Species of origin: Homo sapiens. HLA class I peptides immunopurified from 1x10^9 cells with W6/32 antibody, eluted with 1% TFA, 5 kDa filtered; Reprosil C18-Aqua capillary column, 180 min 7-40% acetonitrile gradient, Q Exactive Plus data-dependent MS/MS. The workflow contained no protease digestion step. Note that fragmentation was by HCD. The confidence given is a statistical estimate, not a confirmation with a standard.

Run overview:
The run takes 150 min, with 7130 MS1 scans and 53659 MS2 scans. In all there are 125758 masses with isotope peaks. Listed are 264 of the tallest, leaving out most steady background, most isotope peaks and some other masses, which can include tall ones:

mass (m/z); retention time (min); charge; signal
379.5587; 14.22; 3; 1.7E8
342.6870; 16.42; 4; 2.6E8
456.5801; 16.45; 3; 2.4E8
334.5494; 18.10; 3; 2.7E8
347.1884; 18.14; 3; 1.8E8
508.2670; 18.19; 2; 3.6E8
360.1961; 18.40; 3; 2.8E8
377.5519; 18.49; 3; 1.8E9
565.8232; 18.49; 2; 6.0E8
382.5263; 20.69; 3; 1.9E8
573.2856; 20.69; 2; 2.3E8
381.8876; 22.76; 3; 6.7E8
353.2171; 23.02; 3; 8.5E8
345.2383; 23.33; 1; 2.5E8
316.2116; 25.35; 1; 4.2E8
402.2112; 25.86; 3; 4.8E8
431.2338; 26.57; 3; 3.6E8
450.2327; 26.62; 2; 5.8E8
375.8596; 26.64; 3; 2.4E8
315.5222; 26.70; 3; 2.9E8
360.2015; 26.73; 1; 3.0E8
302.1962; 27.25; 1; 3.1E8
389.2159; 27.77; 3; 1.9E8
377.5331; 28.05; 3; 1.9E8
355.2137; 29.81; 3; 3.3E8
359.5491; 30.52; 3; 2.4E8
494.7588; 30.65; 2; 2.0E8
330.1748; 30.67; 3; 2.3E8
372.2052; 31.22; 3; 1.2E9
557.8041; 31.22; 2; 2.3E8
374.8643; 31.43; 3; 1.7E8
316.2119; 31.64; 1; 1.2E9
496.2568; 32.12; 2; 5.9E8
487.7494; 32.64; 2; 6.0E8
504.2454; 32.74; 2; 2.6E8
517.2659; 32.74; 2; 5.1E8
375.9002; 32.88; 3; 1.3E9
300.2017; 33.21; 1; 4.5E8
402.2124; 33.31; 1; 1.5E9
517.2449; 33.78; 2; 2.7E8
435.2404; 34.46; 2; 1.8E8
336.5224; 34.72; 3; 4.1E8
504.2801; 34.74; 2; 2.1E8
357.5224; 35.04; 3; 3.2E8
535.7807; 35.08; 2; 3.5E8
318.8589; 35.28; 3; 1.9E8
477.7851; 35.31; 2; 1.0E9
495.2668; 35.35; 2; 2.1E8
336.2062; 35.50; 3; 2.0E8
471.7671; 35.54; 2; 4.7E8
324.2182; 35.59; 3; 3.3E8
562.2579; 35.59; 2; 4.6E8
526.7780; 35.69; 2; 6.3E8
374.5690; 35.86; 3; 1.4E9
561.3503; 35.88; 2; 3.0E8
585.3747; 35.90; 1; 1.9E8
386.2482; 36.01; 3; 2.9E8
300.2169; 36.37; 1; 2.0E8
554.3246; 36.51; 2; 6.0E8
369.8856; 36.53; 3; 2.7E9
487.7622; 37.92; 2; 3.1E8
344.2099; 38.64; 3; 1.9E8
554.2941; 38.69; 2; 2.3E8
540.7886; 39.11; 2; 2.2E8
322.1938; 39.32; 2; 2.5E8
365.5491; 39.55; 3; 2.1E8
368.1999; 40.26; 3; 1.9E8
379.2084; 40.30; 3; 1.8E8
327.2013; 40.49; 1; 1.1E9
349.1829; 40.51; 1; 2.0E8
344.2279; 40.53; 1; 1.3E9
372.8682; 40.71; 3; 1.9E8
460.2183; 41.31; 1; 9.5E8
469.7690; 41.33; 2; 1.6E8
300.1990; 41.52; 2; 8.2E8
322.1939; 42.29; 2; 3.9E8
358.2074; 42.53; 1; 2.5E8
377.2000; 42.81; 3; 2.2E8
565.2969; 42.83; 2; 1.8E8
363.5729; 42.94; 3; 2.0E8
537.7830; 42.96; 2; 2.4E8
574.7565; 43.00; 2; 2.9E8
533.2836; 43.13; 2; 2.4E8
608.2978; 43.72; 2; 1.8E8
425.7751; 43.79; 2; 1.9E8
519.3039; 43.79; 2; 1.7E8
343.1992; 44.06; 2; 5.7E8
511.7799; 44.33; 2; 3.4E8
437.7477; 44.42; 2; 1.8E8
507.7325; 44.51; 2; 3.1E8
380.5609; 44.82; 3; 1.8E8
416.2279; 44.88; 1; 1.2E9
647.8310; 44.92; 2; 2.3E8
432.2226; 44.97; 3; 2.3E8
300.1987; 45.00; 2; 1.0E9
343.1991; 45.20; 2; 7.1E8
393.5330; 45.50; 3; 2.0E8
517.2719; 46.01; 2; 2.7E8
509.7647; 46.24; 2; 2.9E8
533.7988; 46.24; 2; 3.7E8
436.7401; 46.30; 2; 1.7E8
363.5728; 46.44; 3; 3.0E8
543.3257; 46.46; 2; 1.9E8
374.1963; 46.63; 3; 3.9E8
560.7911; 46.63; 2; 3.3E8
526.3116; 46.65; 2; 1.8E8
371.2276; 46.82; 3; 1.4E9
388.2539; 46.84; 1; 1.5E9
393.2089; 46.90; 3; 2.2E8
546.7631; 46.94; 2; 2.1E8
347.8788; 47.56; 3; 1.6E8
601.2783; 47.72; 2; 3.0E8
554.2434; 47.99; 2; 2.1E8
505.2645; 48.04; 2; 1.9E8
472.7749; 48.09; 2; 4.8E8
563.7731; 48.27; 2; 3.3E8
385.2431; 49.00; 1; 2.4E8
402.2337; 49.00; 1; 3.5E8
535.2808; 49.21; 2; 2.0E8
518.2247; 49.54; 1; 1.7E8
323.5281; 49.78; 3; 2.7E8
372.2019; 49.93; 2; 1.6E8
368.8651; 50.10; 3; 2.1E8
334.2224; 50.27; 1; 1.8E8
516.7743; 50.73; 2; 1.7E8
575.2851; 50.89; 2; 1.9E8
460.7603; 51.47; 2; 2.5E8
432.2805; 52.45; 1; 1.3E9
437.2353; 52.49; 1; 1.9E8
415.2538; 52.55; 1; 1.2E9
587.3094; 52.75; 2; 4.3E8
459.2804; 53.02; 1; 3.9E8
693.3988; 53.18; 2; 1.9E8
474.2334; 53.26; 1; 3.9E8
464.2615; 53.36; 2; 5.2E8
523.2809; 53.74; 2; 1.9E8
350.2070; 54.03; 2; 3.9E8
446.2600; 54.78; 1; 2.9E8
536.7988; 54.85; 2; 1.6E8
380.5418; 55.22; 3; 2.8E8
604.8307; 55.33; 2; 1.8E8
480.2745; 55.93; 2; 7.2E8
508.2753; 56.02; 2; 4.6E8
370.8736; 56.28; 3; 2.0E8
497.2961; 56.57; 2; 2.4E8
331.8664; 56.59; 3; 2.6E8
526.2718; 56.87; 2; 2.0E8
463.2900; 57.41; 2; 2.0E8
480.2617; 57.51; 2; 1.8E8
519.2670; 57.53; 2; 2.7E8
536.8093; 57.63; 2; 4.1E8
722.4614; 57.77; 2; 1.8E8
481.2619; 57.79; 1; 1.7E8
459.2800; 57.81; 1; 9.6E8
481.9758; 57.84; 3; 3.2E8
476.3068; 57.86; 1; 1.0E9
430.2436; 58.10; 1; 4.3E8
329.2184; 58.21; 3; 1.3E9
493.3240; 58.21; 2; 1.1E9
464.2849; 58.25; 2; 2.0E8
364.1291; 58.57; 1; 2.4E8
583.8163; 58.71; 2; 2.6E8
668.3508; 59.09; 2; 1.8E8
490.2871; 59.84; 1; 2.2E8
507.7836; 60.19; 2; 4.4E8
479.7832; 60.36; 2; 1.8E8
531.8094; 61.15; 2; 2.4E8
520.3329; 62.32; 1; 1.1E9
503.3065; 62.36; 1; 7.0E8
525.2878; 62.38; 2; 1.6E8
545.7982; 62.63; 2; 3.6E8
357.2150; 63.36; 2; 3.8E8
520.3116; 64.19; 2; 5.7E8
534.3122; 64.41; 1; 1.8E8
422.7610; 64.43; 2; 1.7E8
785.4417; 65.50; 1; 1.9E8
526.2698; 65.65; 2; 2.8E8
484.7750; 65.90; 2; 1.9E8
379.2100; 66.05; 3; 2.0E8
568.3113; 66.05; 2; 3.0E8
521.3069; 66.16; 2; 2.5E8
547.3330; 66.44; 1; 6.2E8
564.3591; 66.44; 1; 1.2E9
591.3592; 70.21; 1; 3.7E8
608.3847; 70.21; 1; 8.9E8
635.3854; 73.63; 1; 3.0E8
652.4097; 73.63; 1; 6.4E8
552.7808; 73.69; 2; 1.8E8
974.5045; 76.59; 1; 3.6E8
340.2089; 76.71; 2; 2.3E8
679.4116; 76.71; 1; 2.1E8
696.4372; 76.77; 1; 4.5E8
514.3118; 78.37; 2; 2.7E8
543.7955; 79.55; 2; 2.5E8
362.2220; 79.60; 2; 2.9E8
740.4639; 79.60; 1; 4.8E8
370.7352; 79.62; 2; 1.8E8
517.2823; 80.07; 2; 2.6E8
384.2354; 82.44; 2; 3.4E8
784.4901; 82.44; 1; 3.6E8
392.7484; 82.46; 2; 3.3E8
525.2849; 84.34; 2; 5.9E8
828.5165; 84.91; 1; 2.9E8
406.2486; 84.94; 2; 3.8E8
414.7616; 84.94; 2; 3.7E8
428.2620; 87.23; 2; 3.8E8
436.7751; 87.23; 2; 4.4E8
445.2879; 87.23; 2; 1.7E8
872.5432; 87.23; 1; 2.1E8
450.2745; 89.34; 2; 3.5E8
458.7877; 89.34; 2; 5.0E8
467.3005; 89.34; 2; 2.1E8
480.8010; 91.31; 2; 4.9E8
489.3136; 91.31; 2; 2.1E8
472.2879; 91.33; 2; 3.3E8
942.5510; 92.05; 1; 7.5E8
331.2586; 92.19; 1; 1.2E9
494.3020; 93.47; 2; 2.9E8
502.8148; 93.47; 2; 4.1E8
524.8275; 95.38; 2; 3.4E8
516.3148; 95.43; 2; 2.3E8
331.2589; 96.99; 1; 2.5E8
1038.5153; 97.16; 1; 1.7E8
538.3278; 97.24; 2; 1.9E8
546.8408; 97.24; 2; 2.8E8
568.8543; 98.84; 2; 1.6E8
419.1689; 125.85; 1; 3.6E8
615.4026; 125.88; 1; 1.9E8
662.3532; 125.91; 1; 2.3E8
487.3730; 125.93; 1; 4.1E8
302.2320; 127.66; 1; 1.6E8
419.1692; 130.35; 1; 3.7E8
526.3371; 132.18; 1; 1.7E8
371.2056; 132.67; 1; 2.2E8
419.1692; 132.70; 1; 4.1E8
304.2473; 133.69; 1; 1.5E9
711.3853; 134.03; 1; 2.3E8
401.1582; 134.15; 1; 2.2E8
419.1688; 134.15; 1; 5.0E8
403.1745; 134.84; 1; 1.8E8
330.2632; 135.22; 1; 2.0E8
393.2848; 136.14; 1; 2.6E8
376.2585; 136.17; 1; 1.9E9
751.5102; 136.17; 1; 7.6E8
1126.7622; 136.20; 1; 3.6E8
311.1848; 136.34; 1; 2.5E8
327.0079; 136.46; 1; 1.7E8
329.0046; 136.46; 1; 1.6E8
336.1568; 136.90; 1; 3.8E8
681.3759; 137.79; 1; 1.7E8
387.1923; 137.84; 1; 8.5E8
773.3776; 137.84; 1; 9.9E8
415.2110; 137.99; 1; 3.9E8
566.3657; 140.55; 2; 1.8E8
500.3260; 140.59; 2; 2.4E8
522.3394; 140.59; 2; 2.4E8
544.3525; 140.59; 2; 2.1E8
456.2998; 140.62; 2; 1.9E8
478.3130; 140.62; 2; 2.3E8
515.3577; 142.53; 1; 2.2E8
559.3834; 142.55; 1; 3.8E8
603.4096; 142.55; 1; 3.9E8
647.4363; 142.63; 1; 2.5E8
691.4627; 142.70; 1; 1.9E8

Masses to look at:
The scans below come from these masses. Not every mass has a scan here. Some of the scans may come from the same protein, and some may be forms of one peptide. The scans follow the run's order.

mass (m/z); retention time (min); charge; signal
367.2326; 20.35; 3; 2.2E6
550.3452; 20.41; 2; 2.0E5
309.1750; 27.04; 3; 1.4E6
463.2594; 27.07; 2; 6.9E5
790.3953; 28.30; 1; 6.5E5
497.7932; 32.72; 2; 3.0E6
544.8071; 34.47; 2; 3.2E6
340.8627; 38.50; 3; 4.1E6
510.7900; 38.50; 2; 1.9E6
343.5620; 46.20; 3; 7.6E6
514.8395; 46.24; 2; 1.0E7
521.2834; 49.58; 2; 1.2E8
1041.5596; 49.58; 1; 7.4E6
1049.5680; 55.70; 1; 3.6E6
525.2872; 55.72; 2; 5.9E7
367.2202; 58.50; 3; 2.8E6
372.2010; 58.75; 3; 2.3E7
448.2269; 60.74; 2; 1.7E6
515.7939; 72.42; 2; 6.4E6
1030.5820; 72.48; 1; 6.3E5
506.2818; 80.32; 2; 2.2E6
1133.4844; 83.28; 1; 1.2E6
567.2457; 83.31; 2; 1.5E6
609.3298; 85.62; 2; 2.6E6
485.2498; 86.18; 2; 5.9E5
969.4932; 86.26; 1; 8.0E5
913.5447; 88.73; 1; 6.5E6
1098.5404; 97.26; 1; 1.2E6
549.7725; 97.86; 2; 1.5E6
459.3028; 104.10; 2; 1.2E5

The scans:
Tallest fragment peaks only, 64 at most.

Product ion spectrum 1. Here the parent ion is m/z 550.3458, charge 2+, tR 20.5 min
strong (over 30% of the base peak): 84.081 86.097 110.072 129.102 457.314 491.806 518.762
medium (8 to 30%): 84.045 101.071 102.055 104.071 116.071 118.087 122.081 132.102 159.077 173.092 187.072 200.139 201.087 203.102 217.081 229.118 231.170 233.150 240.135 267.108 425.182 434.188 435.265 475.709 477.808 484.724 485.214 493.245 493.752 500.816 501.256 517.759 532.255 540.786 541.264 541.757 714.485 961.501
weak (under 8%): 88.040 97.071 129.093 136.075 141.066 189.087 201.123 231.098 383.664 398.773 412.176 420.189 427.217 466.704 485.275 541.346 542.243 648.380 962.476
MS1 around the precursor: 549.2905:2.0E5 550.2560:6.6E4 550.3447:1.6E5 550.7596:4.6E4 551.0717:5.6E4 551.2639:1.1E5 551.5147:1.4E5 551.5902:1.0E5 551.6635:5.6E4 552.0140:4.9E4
Top candidate: GEAKVKKQLV, probability 0.99
Peaks accounted for: 118.087 y1, 231.170 y2, 714.485 y6, 457.314 y8++, 187.072 b2, 485.275 b5, 435.265 b8++, 491.806 b9++, 159.077 a2, 541.346 precursor-H2O++, 84.045 imm. E-H2O, 84.081 imm. K-NH3, 86.097 imm. L/I, 101.071 imm. Q, 102.055 imm. E

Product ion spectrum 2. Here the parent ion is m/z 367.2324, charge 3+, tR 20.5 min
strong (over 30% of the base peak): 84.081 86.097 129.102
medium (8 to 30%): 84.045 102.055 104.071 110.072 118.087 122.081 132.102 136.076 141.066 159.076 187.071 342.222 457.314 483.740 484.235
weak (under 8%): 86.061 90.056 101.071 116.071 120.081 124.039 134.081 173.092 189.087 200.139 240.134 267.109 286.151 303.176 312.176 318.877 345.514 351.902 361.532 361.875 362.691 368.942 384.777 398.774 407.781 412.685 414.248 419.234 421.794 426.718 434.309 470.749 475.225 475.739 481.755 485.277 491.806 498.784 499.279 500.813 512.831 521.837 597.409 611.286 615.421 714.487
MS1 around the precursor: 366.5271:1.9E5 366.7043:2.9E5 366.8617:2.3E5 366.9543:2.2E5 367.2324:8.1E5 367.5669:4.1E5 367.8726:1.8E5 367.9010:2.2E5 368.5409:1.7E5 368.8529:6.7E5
Same neutral mass as scan 1, at another charge and at about the same time. Recurring here: scan 1's b2, b5, b9++, y1, y6 and y8++.
Top candidate: GEAKVKKQLV, probability 0.99
Peaks accounted for: 118.087 y1, 615.421 y5, 714.487 y6, 421.794 y7++, 457.314 y8++, 521.837 y9++, 187.071 b2, 485.277 b5, 491.806 b9++, 512.831 y9-H2O++, 159.076 a2, 84.045 imm. E-H2O, 84.081 imm. K-NH3, 86.097 imm. L/I, 101.071 imm. Q, 102.055 imm. E

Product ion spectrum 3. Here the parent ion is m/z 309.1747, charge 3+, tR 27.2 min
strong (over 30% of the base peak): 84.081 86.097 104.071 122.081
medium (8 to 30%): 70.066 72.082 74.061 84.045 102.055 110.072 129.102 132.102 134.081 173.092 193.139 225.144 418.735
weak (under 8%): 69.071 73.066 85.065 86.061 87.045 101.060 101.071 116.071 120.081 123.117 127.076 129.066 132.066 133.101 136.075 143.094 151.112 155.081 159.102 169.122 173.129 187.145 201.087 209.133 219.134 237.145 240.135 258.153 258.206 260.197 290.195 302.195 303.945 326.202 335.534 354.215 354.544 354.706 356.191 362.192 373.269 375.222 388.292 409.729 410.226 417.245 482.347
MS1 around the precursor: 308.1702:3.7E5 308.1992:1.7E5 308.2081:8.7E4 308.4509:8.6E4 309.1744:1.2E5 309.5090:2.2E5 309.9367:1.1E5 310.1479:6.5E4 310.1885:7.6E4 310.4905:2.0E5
Top candidate: AEQKIHSL, probability 0.95
Peaks accounted for: 132.102 y1, 219.134 y2, 356.191 y3, 201.087 b2, 354.215 y6-H2O++, 354.706 y6-NH3++, 418.735 y7-H2O++, 173.092 a2, 84.045 imm. E-H2O, 84.081 imm. K-NH3, 86.097 imm. L/I, 101.071 imm. Q, 102.055 imm. E, 110.072 imm. H

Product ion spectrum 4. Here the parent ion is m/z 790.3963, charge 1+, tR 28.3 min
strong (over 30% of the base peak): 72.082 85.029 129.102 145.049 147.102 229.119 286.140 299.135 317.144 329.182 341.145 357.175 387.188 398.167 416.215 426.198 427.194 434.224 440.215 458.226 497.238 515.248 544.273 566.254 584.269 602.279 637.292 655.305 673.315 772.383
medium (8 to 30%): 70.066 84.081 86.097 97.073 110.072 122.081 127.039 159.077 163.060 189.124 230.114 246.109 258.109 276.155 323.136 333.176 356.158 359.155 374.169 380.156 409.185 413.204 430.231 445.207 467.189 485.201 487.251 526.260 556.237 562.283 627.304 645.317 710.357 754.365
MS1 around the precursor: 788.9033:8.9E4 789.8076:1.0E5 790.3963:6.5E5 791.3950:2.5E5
Top candidate: VEGATGSAV, probability 0.99
Peaks accounted for: 189.124 y2, 276.155 y3, 333.176 y4, 434.224 y5, 562.283 y7, 229.119 b2, 286.140 b3, 357.175 b4, 458.226 b5, 515.248 b6, 602.279 b7, 673.315 b8, 416.215 y5-H2O, 487.251 y6-H2O, 544.273 y7-H2O, 440.215 b5-H2O, 497.238 b6-H2O, 584.269 b7-H2O, 655.305 b8-H2O, 329.182 a4, 430.231 a5, 645.317 a8, 772.383 precursor-H2O, 159.077 internal TG, 230.114 internal GAT, 246.109 internal TGS, 258.109 internal EGA, 317.144 internal ATGS, 359.155 internal EGAT, 72.082 imm. V

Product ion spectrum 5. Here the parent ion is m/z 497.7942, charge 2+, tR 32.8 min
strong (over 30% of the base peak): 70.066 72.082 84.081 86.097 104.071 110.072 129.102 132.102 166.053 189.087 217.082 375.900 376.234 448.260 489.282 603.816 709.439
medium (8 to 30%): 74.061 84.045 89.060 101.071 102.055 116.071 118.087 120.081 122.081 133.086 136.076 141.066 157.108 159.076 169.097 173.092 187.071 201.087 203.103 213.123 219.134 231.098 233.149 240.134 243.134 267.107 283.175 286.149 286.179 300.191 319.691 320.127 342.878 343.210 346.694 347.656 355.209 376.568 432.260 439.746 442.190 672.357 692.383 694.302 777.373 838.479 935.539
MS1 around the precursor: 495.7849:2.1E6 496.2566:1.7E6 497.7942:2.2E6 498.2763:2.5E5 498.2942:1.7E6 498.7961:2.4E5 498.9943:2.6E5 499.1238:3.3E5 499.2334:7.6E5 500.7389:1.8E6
Top candidate: REPVRAPAV, probability 0.99
Peaks accounted for: 118.087 y1, 286.179 y3, 709.439 y7, 838.479 y8, 286.149 b2, 319.691 b5++, 355.209 b6++, 692.383 b6-NH3, 346.694 b6-NH3++, 489.282 precursor-NH3++, 240.134 internal APA, 70.066 imm. P, 72.082 imm. V, 84.045 imm. E-H2O, 102.055 imm. E

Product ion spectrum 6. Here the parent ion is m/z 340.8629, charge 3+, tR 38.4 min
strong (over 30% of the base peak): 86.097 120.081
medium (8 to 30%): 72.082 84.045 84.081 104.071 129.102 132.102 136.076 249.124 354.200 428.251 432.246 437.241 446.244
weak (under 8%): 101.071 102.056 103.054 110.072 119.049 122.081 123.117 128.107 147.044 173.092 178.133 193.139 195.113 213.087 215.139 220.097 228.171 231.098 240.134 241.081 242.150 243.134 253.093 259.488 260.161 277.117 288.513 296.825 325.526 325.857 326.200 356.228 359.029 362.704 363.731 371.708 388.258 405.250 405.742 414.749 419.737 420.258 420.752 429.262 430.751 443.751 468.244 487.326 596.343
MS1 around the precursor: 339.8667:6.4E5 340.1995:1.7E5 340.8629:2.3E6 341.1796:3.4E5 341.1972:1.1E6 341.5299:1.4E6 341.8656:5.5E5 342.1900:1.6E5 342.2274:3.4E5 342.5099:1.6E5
Top candidate: FEEKVKQL, probability 0.99
Peaks accounted for: 132.102 y1, 260.161 y2, 388.258 y3, 487.326 y4, 277.117 b2, 242.150 y2-H2O, 243.134 y2-NH3, 363.731 y6-H2O++, 428.251 y7-H2O++, 249.124 a2, 228.171 internal KV, 356.228 internal VKQ, 72.082 imm. V, 84.045 imm. E-H2O, 84.081 imm. K-NH3, 86.097 imm. L/I, 101.071 imm. Q, 102.056 imm. E, 120.081 imm. F

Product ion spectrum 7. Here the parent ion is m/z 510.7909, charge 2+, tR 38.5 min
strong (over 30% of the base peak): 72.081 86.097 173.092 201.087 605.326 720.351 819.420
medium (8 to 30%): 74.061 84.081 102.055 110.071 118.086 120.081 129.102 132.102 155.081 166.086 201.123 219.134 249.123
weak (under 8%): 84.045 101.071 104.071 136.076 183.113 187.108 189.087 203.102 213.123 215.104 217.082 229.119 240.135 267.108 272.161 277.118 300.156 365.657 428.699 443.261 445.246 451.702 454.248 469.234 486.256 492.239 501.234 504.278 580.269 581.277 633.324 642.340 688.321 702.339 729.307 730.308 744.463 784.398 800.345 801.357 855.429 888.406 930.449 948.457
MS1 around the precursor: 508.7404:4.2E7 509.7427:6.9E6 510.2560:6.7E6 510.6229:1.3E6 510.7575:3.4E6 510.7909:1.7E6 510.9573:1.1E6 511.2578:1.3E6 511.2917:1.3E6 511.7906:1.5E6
Top candidate: FEEKVKQL, probability 0.75
Peaks accounted for: 132.102 y1, 744.463 y6, 277.118 b2, 633.324 b5, 445.246 b7++, 249.123 a2, 605.326 a5, 72.081 imm. V, 84.045 imm. E-H2O, 84.081 imm. K-NH3, 86.097 imm. L/I, 101.071 imm. Q, 102.055 imm. E, 120.081 imm. F

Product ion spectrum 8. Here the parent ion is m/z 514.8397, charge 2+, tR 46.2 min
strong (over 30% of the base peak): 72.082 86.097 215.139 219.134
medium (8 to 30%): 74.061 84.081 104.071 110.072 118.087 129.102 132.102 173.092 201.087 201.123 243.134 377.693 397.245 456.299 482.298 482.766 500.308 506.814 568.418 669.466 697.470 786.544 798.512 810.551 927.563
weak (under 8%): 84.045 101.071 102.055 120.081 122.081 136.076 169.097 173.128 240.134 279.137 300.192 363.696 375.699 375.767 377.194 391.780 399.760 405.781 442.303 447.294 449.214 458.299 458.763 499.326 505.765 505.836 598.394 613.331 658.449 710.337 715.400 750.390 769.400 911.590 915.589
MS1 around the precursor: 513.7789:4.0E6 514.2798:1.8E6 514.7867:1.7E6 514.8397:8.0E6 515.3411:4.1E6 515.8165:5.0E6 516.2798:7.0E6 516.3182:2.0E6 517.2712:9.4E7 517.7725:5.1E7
Top candidate: IEKKVVITV, probability 0.99
Peaks accounted for: 118.087 y1, 219.134 y2, 658.449 y6, 786.544 y7, 915.589 y8, 458.299 y8++, 243.134 b2, 499.326 b4, 598.394 b5, 697.470 b6, 810.551 b7, 405.781 b7++, 911.590 b8, 456.299 b8++, 201.123 y2-H2O, 482.298 b4-NH3, 447.294 b8-H2O++, 215.139 a2, 669.466 a6, 505.836 precursor-H2O++, 72.082 imm. V, 74.061 imm. T, 84.045 imm. E-H2O, 84.081 imm. K-NH3, 86.097 imm. L/I, 102.055 imm. E

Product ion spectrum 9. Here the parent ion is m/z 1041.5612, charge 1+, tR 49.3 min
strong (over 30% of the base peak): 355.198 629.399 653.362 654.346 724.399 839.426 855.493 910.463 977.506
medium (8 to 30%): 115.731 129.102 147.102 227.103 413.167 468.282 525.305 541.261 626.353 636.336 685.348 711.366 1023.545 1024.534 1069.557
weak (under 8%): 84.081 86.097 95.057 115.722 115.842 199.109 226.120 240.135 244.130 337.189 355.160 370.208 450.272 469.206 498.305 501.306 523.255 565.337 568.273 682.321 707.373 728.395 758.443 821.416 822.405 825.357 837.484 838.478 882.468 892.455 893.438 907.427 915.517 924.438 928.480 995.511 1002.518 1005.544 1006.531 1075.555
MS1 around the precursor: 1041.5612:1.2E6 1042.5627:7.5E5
Top candidate: GEPEKLGQAL, probability 0.99
Peaks accounted for: 501.306 y5, 629.399 y6, 758.443 y7, 855.493 y8, 413.167 b4, 541.261 b5, 654.346 b6, 711.366 b7, 839.426 b8, 910.463 b9, 370.208 y4-H2O, 837.484 y8-H2O, 523.255 b5-H2O, 636.336 b6-H2O, 821.416 b8-H2O, 822.405 b8-NH3, 892.455 b9-H2O, 893.438 b9-NH3, 626.353 a6, 882.468 a9, 1023.545 precursor-H2O, 1024.534 precursor-NH3, 199.109 internal EP-CO, 227.103 internal EP, 337.189 internal PEK-H2O, 355.198 internal PEK, 468.282 internal PEKL, 525.305 internal PEKLG, 653.362 internal PEKLGQ, 84.081 imm. K-NH3, 86.097 imm. L/I

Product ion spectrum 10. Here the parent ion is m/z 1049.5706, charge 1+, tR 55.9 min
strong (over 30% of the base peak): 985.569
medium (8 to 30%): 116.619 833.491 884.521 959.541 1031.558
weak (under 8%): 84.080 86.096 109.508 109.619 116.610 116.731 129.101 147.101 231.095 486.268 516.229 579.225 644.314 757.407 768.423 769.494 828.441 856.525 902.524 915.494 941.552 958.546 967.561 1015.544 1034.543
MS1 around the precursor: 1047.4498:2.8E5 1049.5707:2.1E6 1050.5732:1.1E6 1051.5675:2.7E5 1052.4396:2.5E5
Top candidate: SELRSVLVM(+15.99), probability 0.90
Peaks accounted for: 833.491 y7, 486.268 b4, 884.521 b8, 769.494 y7-CH4SO, 768.423 b7-NH3, 856.525 a8, 985.569 precursor-CH4SO, 1031.558 precursor-H2O, 86.096 imm. L/I

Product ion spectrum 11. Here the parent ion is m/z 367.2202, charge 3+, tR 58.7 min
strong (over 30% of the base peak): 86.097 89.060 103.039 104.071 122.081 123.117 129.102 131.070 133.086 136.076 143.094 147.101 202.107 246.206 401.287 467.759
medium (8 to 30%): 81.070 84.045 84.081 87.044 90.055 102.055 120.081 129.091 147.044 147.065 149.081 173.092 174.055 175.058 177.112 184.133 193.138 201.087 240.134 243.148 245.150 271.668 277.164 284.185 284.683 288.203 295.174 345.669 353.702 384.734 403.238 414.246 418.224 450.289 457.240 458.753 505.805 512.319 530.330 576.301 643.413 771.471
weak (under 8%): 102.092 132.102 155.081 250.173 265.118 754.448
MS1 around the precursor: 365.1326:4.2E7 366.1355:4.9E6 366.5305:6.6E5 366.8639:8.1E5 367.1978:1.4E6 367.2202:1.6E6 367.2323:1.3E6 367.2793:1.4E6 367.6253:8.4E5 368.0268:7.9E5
Top candidate: AEKQLELRL, probability 0.99
Peaks accounted for: 132.102 y1, 288.203 y2, 401.287 y3, 530.330 y4, 643.413 y5, 771.471 y6, 450.289 y7++, 201.087 b2, 457.240 b4, 512.319 y4-H2O, 754.448 y6-NH3, 505.805 y8-H2O++, 173.092 a2, 84.045 imm. E-H2O, 84.081 imm. K-NH3, 86.097 imm. L/I, 102.055 imm. E

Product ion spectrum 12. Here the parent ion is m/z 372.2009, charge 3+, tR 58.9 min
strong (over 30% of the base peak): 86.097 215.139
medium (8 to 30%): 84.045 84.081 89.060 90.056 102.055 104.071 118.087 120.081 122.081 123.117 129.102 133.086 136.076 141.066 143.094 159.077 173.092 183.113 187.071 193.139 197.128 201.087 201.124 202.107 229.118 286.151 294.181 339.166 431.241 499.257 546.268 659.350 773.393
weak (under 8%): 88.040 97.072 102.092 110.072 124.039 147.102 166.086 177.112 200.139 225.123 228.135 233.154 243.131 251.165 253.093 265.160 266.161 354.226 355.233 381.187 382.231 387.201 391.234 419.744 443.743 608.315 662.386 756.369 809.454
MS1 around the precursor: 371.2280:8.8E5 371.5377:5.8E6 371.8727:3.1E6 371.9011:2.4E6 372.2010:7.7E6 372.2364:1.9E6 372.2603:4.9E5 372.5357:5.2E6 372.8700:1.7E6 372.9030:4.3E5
Top candidate: VEINIDHKF, probability 0.99
Peaks accounted for: 166.086 y1, 294.181 y2, 431.241 y3, 546.268 y4, 659.350 y5, 773.393 y6, 387.201 y6++, 443.743 y7++, 229.118 b2, 756.369 y6-NH3, 499.257 y8-H2O++, 201.124 a2, 381.187 internal DHK, 84.045 imm. E-H2O, 84.081 imm. K-NH3, 86.097 imm. L/I, 88.040 imm. D, 102.055 imm. E, 110.072 imm. H, 120.081 imm. F

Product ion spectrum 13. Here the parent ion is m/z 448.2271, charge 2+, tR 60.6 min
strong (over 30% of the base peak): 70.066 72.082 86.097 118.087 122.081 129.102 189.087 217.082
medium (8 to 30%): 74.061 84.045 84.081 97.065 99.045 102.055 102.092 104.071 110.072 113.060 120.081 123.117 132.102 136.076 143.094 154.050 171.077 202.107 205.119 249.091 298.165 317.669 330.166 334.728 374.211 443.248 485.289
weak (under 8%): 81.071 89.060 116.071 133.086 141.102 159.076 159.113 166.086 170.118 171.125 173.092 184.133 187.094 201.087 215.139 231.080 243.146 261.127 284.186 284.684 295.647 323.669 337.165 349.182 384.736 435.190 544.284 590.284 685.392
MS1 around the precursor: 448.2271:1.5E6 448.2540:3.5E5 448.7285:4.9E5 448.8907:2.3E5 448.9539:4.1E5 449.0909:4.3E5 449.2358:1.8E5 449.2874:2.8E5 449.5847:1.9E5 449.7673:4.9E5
Top candidate: SELIM(+15.99)TSV, probability 0.99
Peaks accounted for: 118.087 y1, 205.119 y2, 217.082 b2, 330.166 b3, 443.248 b4, 590.284 b5, 435.190 y4-H2O, 189.087 a2, 374.211 internal LIM(+15.99), 72.082 imm. V, 74.061 imm. T, 84.045 imm. E-H2O, 86.097 imm. L/I, 102.055 imm. E

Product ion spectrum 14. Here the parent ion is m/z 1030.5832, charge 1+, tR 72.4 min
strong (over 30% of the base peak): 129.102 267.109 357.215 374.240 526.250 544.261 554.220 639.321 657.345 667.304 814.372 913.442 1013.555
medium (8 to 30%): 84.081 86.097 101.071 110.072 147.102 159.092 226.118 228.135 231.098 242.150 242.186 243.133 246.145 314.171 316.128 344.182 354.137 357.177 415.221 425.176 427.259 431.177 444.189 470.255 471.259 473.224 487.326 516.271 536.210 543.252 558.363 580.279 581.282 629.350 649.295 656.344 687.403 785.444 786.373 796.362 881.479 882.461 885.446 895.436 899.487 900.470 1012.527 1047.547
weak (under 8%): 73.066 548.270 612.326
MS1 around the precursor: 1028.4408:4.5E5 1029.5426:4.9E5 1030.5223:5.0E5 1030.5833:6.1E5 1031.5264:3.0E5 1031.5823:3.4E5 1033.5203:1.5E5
Top candidate: TEIEALKNL, probability 0.99
Peaks accounted for: 246.145 y2, 374.240 y3, 487.326 y4, 558.363 y5, 687.403 y6, 231.098 b2, 344.182 b3, 473.224 b4, 544.261 b5, 657.345 b6, 785.444 b7, 899.487 b8, 228.135 y2-H2O, 526.250 b5-H2O, 881.479 b8-H2O, 882.461 b8-NH3, 516.271 a5, 629.350 a6, 1013.555 precursor-NH3, 314.171 internal IEA, 84.081 imm. K-NH3, 86.097 imm. L/I

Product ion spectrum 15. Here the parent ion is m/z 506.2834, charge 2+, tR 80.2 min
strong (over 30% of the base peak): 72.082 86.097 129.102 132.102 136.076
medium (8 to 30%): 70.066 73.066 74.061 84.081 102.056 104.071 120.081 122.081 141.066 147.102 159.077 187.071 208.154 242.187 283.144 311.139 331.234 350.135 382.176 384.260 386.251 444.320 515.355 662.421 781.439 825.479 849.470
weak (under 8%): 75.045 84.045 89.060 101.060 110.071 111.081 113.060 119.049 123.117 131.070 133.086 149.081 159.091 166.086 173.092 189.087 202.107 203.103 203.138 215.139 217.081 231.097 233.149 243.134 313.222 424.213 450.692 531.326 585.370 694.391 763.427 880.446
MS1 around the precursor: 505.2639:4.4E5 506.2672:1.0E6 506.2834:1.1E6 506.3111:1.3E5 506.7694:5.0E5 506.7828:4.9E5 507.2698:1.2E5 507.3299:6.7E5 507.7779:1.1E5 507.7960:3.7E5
Top candidate: GEYFAIKAL, probability 0.90
Peaks accounted for: 132.102 y1, 203.138 y2, 331.234 y3, 444.320 y4, 515.355 y5, 662.421 y6, 825.479 y7, 187.071 b2, 350.135 b3, 880.446 b8, 313.222 y3-H2O, 159.077 a2, 242.187 internal IK, 283.144 internal YF-CO, 311.139 internal YF, 382.176 internal YFA, 384.260 internal AIKA, 84.045 imm. E-H2O, 84.081 imm. K-NH3, 86.097 imm. L/I, 102.056 imm. E, 120.081 imm. F, 136.076 imm. Y

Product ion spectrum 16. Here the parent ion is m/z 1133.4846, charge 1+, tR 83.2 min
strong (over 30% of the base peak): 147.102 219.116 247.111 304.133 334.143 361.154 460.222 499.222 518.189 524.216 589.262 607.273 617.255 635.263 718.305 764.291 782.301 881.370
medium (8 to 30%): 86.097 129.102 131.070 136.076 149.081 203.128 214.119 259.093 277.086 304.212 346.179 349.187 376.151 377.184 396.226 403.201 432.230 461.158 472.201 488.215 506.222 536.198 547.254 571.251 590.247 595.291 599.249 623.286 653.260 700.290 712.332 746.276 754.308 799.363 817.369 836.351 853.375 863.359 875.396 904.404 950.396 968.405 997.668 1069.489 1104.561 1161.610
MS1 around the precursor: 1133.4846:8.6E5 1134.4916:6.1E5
Top candidate: EEYGGVM(+15.99)VSF, probability 0.99
Peaks accounted for: 499.222 y4, 712.332 y7, 875.396 y8, 259.093 b2, 536.198 b5, 635.263 b6, 782.301 b7, 881.370 b8, 968.405 b9, 518.189 b5-H2O, 617.255 b6-H2O, 718.305 b7-CH4SO, 764.291 b7-H2O, 817.369 b8-CH4SO, 863.359 b8-H2O, 904.404 b9-CH4SO, 950.396 b9-H2O, 607.273 a6, 754.308 a7, 853.375 a8, 1069.489 precursor-CH4SO, 214.119 internal GGV, 304.133 internal GVM(+15.99), 334.143 internal M(+15.99)VS, 346.179 internal VM(+15.99)V, 361.154 internal GGVM(+15.99), 377.184 internal YGGV, 403.201 internal GVM(+15.99)V, 136.076 imm. Y

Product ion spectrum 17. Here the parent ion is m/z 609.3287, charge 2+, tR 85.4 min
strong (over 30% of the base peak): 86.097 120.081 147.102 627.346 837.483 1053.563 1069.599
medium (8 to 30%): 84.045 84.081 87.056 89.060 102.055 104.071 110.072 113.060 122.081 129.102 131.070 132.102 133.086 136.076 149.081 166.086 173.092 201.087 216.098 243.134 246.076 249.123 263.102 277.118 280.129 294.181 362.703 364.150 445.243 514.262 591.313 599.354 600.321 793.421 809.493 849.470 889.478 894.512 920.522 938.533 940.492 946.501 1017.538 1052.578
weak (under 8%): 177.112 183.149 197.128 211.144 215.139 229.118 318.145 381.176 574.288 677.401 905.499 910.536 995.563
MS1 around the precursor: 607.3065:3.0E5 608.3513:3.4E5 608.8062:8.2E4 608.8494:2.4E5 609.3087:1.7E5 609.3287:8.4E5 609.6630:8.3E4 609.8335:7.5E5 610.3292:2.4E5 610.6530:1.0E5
Top candidate: REVELPLTNF, probability 0.99
Peaks accounted for: 166.086 y1, 280.129 y2, 381.176 y3, 591.313 y5, 514.262 b4, 627.346 b5, 362.703 b6++, 837.483 b7, 938.533 b8, 1052.578 b9, 263.102 y2-NH3, 364.150 y3-NH3, 574.288 y5-NH3, 920.522 b8-H2O, 599.354 a5, 809.493 a7, 910.536 a8, 600.321 precursor-H2O++, 183.149 internal LP-CO, 197.128 internal LT-H2O, 211.144 internal LP, 215.139 internal LT, 216.098 internal TN, 229.118 internal EV, 243.134 internal EL, 84.045 imm. E-H2O, 86.097 imm. L/I, 87.056 imm. N, 102.055 imm. E, 120.081 imm. F

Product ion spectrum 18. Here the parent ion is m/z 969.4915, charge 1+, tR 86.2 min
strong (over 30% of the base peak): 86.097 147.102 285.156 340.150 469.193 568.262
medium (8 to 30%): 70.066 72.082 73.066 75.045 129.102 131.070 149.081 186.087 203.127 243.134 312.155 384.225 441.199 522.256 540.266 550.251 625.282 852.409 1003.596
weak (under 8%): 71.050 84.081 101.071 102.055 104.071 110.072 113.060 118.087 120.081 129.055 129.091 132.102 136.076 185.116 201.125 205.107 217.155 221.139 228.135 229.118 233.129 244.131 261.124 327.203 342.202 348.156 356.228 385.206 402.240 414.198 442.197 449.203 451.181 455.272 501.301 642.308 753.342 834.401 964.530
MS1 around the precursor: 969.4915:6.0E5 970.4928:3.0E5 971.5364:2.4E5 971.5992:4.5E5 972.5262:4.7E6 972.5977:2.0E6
Top candidate: (-17.03)-QDLEVGQVV, probability 0.99
Peaks accounted for: 118.087 y1, 217.155 y2, 402.240 y4, 501.301 y5, 340.150 b3, 469.193 b4, 568.262 b5, 625.282 b6, 753.342 b7, 852.409 b8, 327.203 y3-H2O, 384.225 y4-H2O, 385.206 y4-NH3, 451.181 b4-H2O, 550.251 b5-H2O, 834.401 b8-H2O, 312.155 a3, 441.199 a4, 540.266 a5, 186.087 internal GQ, 201.125 internal DL-CO, 228.135 internal QV, 229.118 internal DL, 243.134 internal LE, 285.156 internal VGQ, 342.202 internal LEV, 414.198 internal EVGQ, 72.082 imm. V, 86.097 imm. L/I, 101.071 imm. Q, 102.055 imm. E

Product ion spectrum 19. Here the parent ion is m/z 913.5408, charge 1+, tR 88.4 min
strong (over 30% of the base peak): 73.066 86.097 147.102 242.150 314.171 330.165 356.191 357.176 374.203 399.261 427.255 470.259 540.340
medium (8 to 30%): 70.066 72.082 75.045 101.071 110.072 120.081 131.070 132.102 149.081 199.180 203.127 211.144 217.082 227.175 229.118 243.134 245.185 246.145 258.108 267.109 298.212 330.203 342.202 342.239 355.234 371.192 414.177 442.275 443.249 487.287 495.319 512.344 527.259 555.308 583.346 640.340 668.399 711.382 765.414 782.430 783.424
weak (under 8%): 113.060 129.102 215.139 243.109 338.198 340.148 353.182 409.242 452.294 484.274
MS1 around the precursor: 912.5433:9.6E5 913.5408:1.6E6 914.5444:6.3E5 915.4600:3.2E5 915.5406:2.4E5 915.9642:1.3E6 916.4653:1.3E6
Top candidate: LEALIQNL, probability 0.85
Peaks accounted for: 132.102 y1, 246.145 y2, 374.203 y3, 487.287 y4, 243.134 b2, 314.171 b3, 427.255 b4, 540.340 b5, 668.399 b6, 356.191 y3-H2O, 470.259 y4-NH3, 583.346 y5-NH3, 783.424 y7-NH3, 409.242 b4-H2O, 765.414 b7-NH3, 215.139 a2, 399.261 a4, 512.344 a5, 298.212 internal ALI, 355.234 internal LIQ, 86.097 imm. L/I, 101.071 imm. Q

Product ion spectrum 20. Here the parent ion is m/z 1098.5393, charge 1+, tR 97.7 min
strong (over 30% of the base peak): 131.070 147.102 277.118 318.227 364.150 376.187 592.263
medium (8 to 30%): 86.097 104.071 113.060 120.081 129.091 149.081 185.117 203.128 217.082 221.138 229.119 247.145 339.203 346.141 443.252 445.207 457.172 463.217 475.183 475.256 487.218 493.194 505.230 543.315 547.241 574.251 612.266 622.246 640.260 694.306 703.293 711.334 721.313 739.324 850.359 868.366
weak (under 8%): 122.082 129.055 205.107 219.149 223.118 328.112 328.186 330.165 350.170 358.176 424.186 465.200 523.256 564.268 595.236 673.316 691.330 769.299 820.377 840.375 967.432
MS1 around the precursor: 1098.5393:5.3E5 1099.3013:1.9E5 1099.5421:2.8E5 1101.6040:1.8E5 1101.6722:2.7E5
Top candidate: FESEFVEVL, probability 0.99
Peaks accounted for: 277.118 b2, 364.150 b3, 493.194 b4, 640.260 b5, 739.324 b6, 868.366 b7, 967.432 b8, 475.183 b4-H2O, 622.246 b5-H2O, 721.313 b6-H2O, 850.359 b7-H2O, 465.200 a4, 612.266 a5, 711.334 a6, 840.375 a7, 328.186 internal VEV, 358.176 internal EFV-H2O, 376.187 internal EFV, 463.217 internal SEFV, 475.256 internal FVEV, 505.230 internal EFVE, 86.097 imm. L/I, 120.081 imm. F

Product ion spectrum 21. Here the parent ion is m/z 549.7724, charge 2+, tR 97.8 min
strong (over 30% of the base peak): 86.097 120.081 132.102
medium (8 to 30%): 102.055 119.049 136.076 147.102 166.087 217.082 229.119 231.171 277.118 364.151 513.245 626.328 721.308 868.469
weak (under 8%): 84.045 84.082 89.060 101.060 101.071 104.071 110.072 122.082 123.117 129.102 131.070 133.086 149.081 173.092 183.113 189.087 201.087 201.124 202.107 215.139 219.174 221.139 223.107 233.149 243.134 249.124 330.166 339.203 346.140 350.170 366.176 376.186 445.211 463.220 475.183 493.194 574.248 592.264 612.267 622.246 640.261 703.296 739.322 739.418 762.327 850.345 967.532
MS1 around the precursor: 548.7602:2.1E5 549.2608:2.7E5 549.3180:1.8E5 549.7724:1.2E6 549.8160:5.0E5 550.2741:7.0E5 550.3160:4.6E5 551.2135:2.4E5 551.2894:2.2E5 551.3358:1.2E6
Same neutral mass as scan 20, at another charge and at about the same time. Shared peaks include that scan's b2, b3, b4 and b5.
Top candidate: FESEFVEVL, probability 0.99
Peaks accounted for: 132.102 y1, 231.171 y2, 277.118 b2, 364.151 b3, 493.194 b4, 640.261 b5, 346.140 b3-H2O, 475.183 b4-H2O, 622.246 b5-H2O, 249.124 a2, 612.267 a5, 189.087 internal ES-CO, 201.124 internal VE-CO, 217.082 internal ES, 229.119 internal VE, 376.186 internal EFV, 463.220 internal SEFV, 84.045 imm. E-H2O, 86.097 imm. L/I, 102.055 imm. E, 120.081 imm. F

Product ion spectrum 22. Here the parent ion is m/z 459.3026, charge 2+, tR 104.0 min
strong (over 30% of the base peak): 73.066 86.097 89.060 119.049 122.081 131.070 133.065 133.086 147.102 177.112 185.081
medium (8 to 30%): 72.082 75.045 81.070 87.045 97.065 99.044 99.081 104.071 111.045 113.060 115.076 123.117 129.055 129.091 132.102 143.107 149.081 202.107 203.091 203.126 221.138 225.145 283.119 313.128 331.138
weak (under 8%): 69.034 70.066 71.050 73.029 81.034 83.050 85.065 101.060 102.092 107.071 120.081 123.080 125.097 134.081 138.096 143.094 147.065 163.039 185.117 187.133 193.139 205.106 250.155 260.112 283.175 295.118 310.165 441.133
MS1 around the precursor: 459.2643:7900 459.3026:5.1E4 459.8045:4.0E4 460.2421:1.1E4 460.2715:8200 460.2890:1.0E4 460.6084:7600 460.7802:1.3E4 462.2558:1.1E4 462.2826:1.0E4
Top candidate: unidentified

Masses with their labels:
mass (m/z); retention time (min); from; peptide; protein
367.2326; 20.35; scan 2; GEAKVKKQLV; RRBP1
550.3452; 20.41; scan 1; GEAKVKKQLV; RRBP1
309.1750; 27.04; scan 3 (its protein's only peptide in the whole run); AEQKIHSL; RGS12 (rests on one peptide)
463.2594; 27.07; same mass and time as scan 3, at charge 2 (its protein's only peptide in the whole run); AEQKIHSL; RGS12 (rests on one peptide)
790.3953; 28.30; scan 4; VEGATGSAV; UBAP2L
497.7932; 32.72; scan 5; REPVRAPAV; RRBP1
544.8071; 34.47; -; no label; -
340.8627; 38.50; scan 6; FEEKVKQL; UBAP2L
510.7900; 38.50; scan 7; FEEKVKQL (uncertain); UBAP2L, if the peptide is right
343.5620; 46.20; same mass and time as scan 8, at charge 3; IEKKVVITV; RABGAP1L
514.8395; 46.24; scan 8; IEKKVVITV; RABGAP1L
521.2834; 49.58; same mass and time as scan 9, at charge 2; GEPEKLGQAL; HDLBP
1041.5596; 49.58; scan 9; GEPEKLGQAL; HDLBP
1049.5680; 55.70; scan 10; SELRSVLVM(+15.99); PKMYT1
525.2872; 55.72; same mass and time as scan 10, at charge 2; SELRSVLVM(+15.99); PKMYT1
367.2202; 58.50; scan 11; AEKQLELRL; BAZ1A
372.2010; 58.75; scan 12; VEINIDHKF; HDLBP
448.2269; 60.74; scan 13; SELIM(+15.99)TSV; TASL
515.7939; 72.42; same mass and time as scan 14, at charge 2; TEIEALKNL; MELK
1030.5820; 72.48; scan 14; TEIEALKNL; MELK
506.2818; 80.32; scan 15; GEYFAIKAL; PRKCD
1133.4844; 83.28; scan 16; EEYGGVM(+15.99)VSF; HDLBP
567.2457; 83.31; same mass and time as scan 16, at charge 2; EEYGGVM(+15.99)VSF; HDLBP
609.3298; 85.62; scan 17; REVELPLTNF; HECTD1
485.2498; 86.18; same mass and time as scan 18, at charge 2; (-17.03)-QDLEVGQVV; UHRF1
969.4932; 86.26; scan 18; (-17.03)-QDLEVGQVV; UHRF1
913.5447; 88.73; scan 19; LEALIQNL; HDLBP
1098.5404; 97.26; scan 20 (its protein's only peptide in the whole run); FESEFVEVL; POLR3F (rests on one peptide)
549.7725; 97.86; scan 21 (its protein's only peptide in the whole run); FESEFVEVL; POLR3F (rests on one peptide)
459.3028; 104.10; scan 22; no label; -

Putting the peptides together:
- Scans 1, 2 and 5: 2 peptides of Ribosome-binding protein 1 (RRBP1, Q9P2E9). These scans cover residues 97-105 and 740-749 of its 1410 residues.
- Scans 4 and 6: 2 peptides of Ubiquitin-associated protein 2-like (UBAP2L, Q14157). These scans cover residues 50-57 and 635-643 of its 1087 residues. Scan 7 may belong here too.
- Scans 9, 12, 16 and 19: 4 peptides of Vigilin (HDLBP, Q00341). These scans cover residues 345-354, 438-446, 790-797 and 828-837 of its 1268 residues.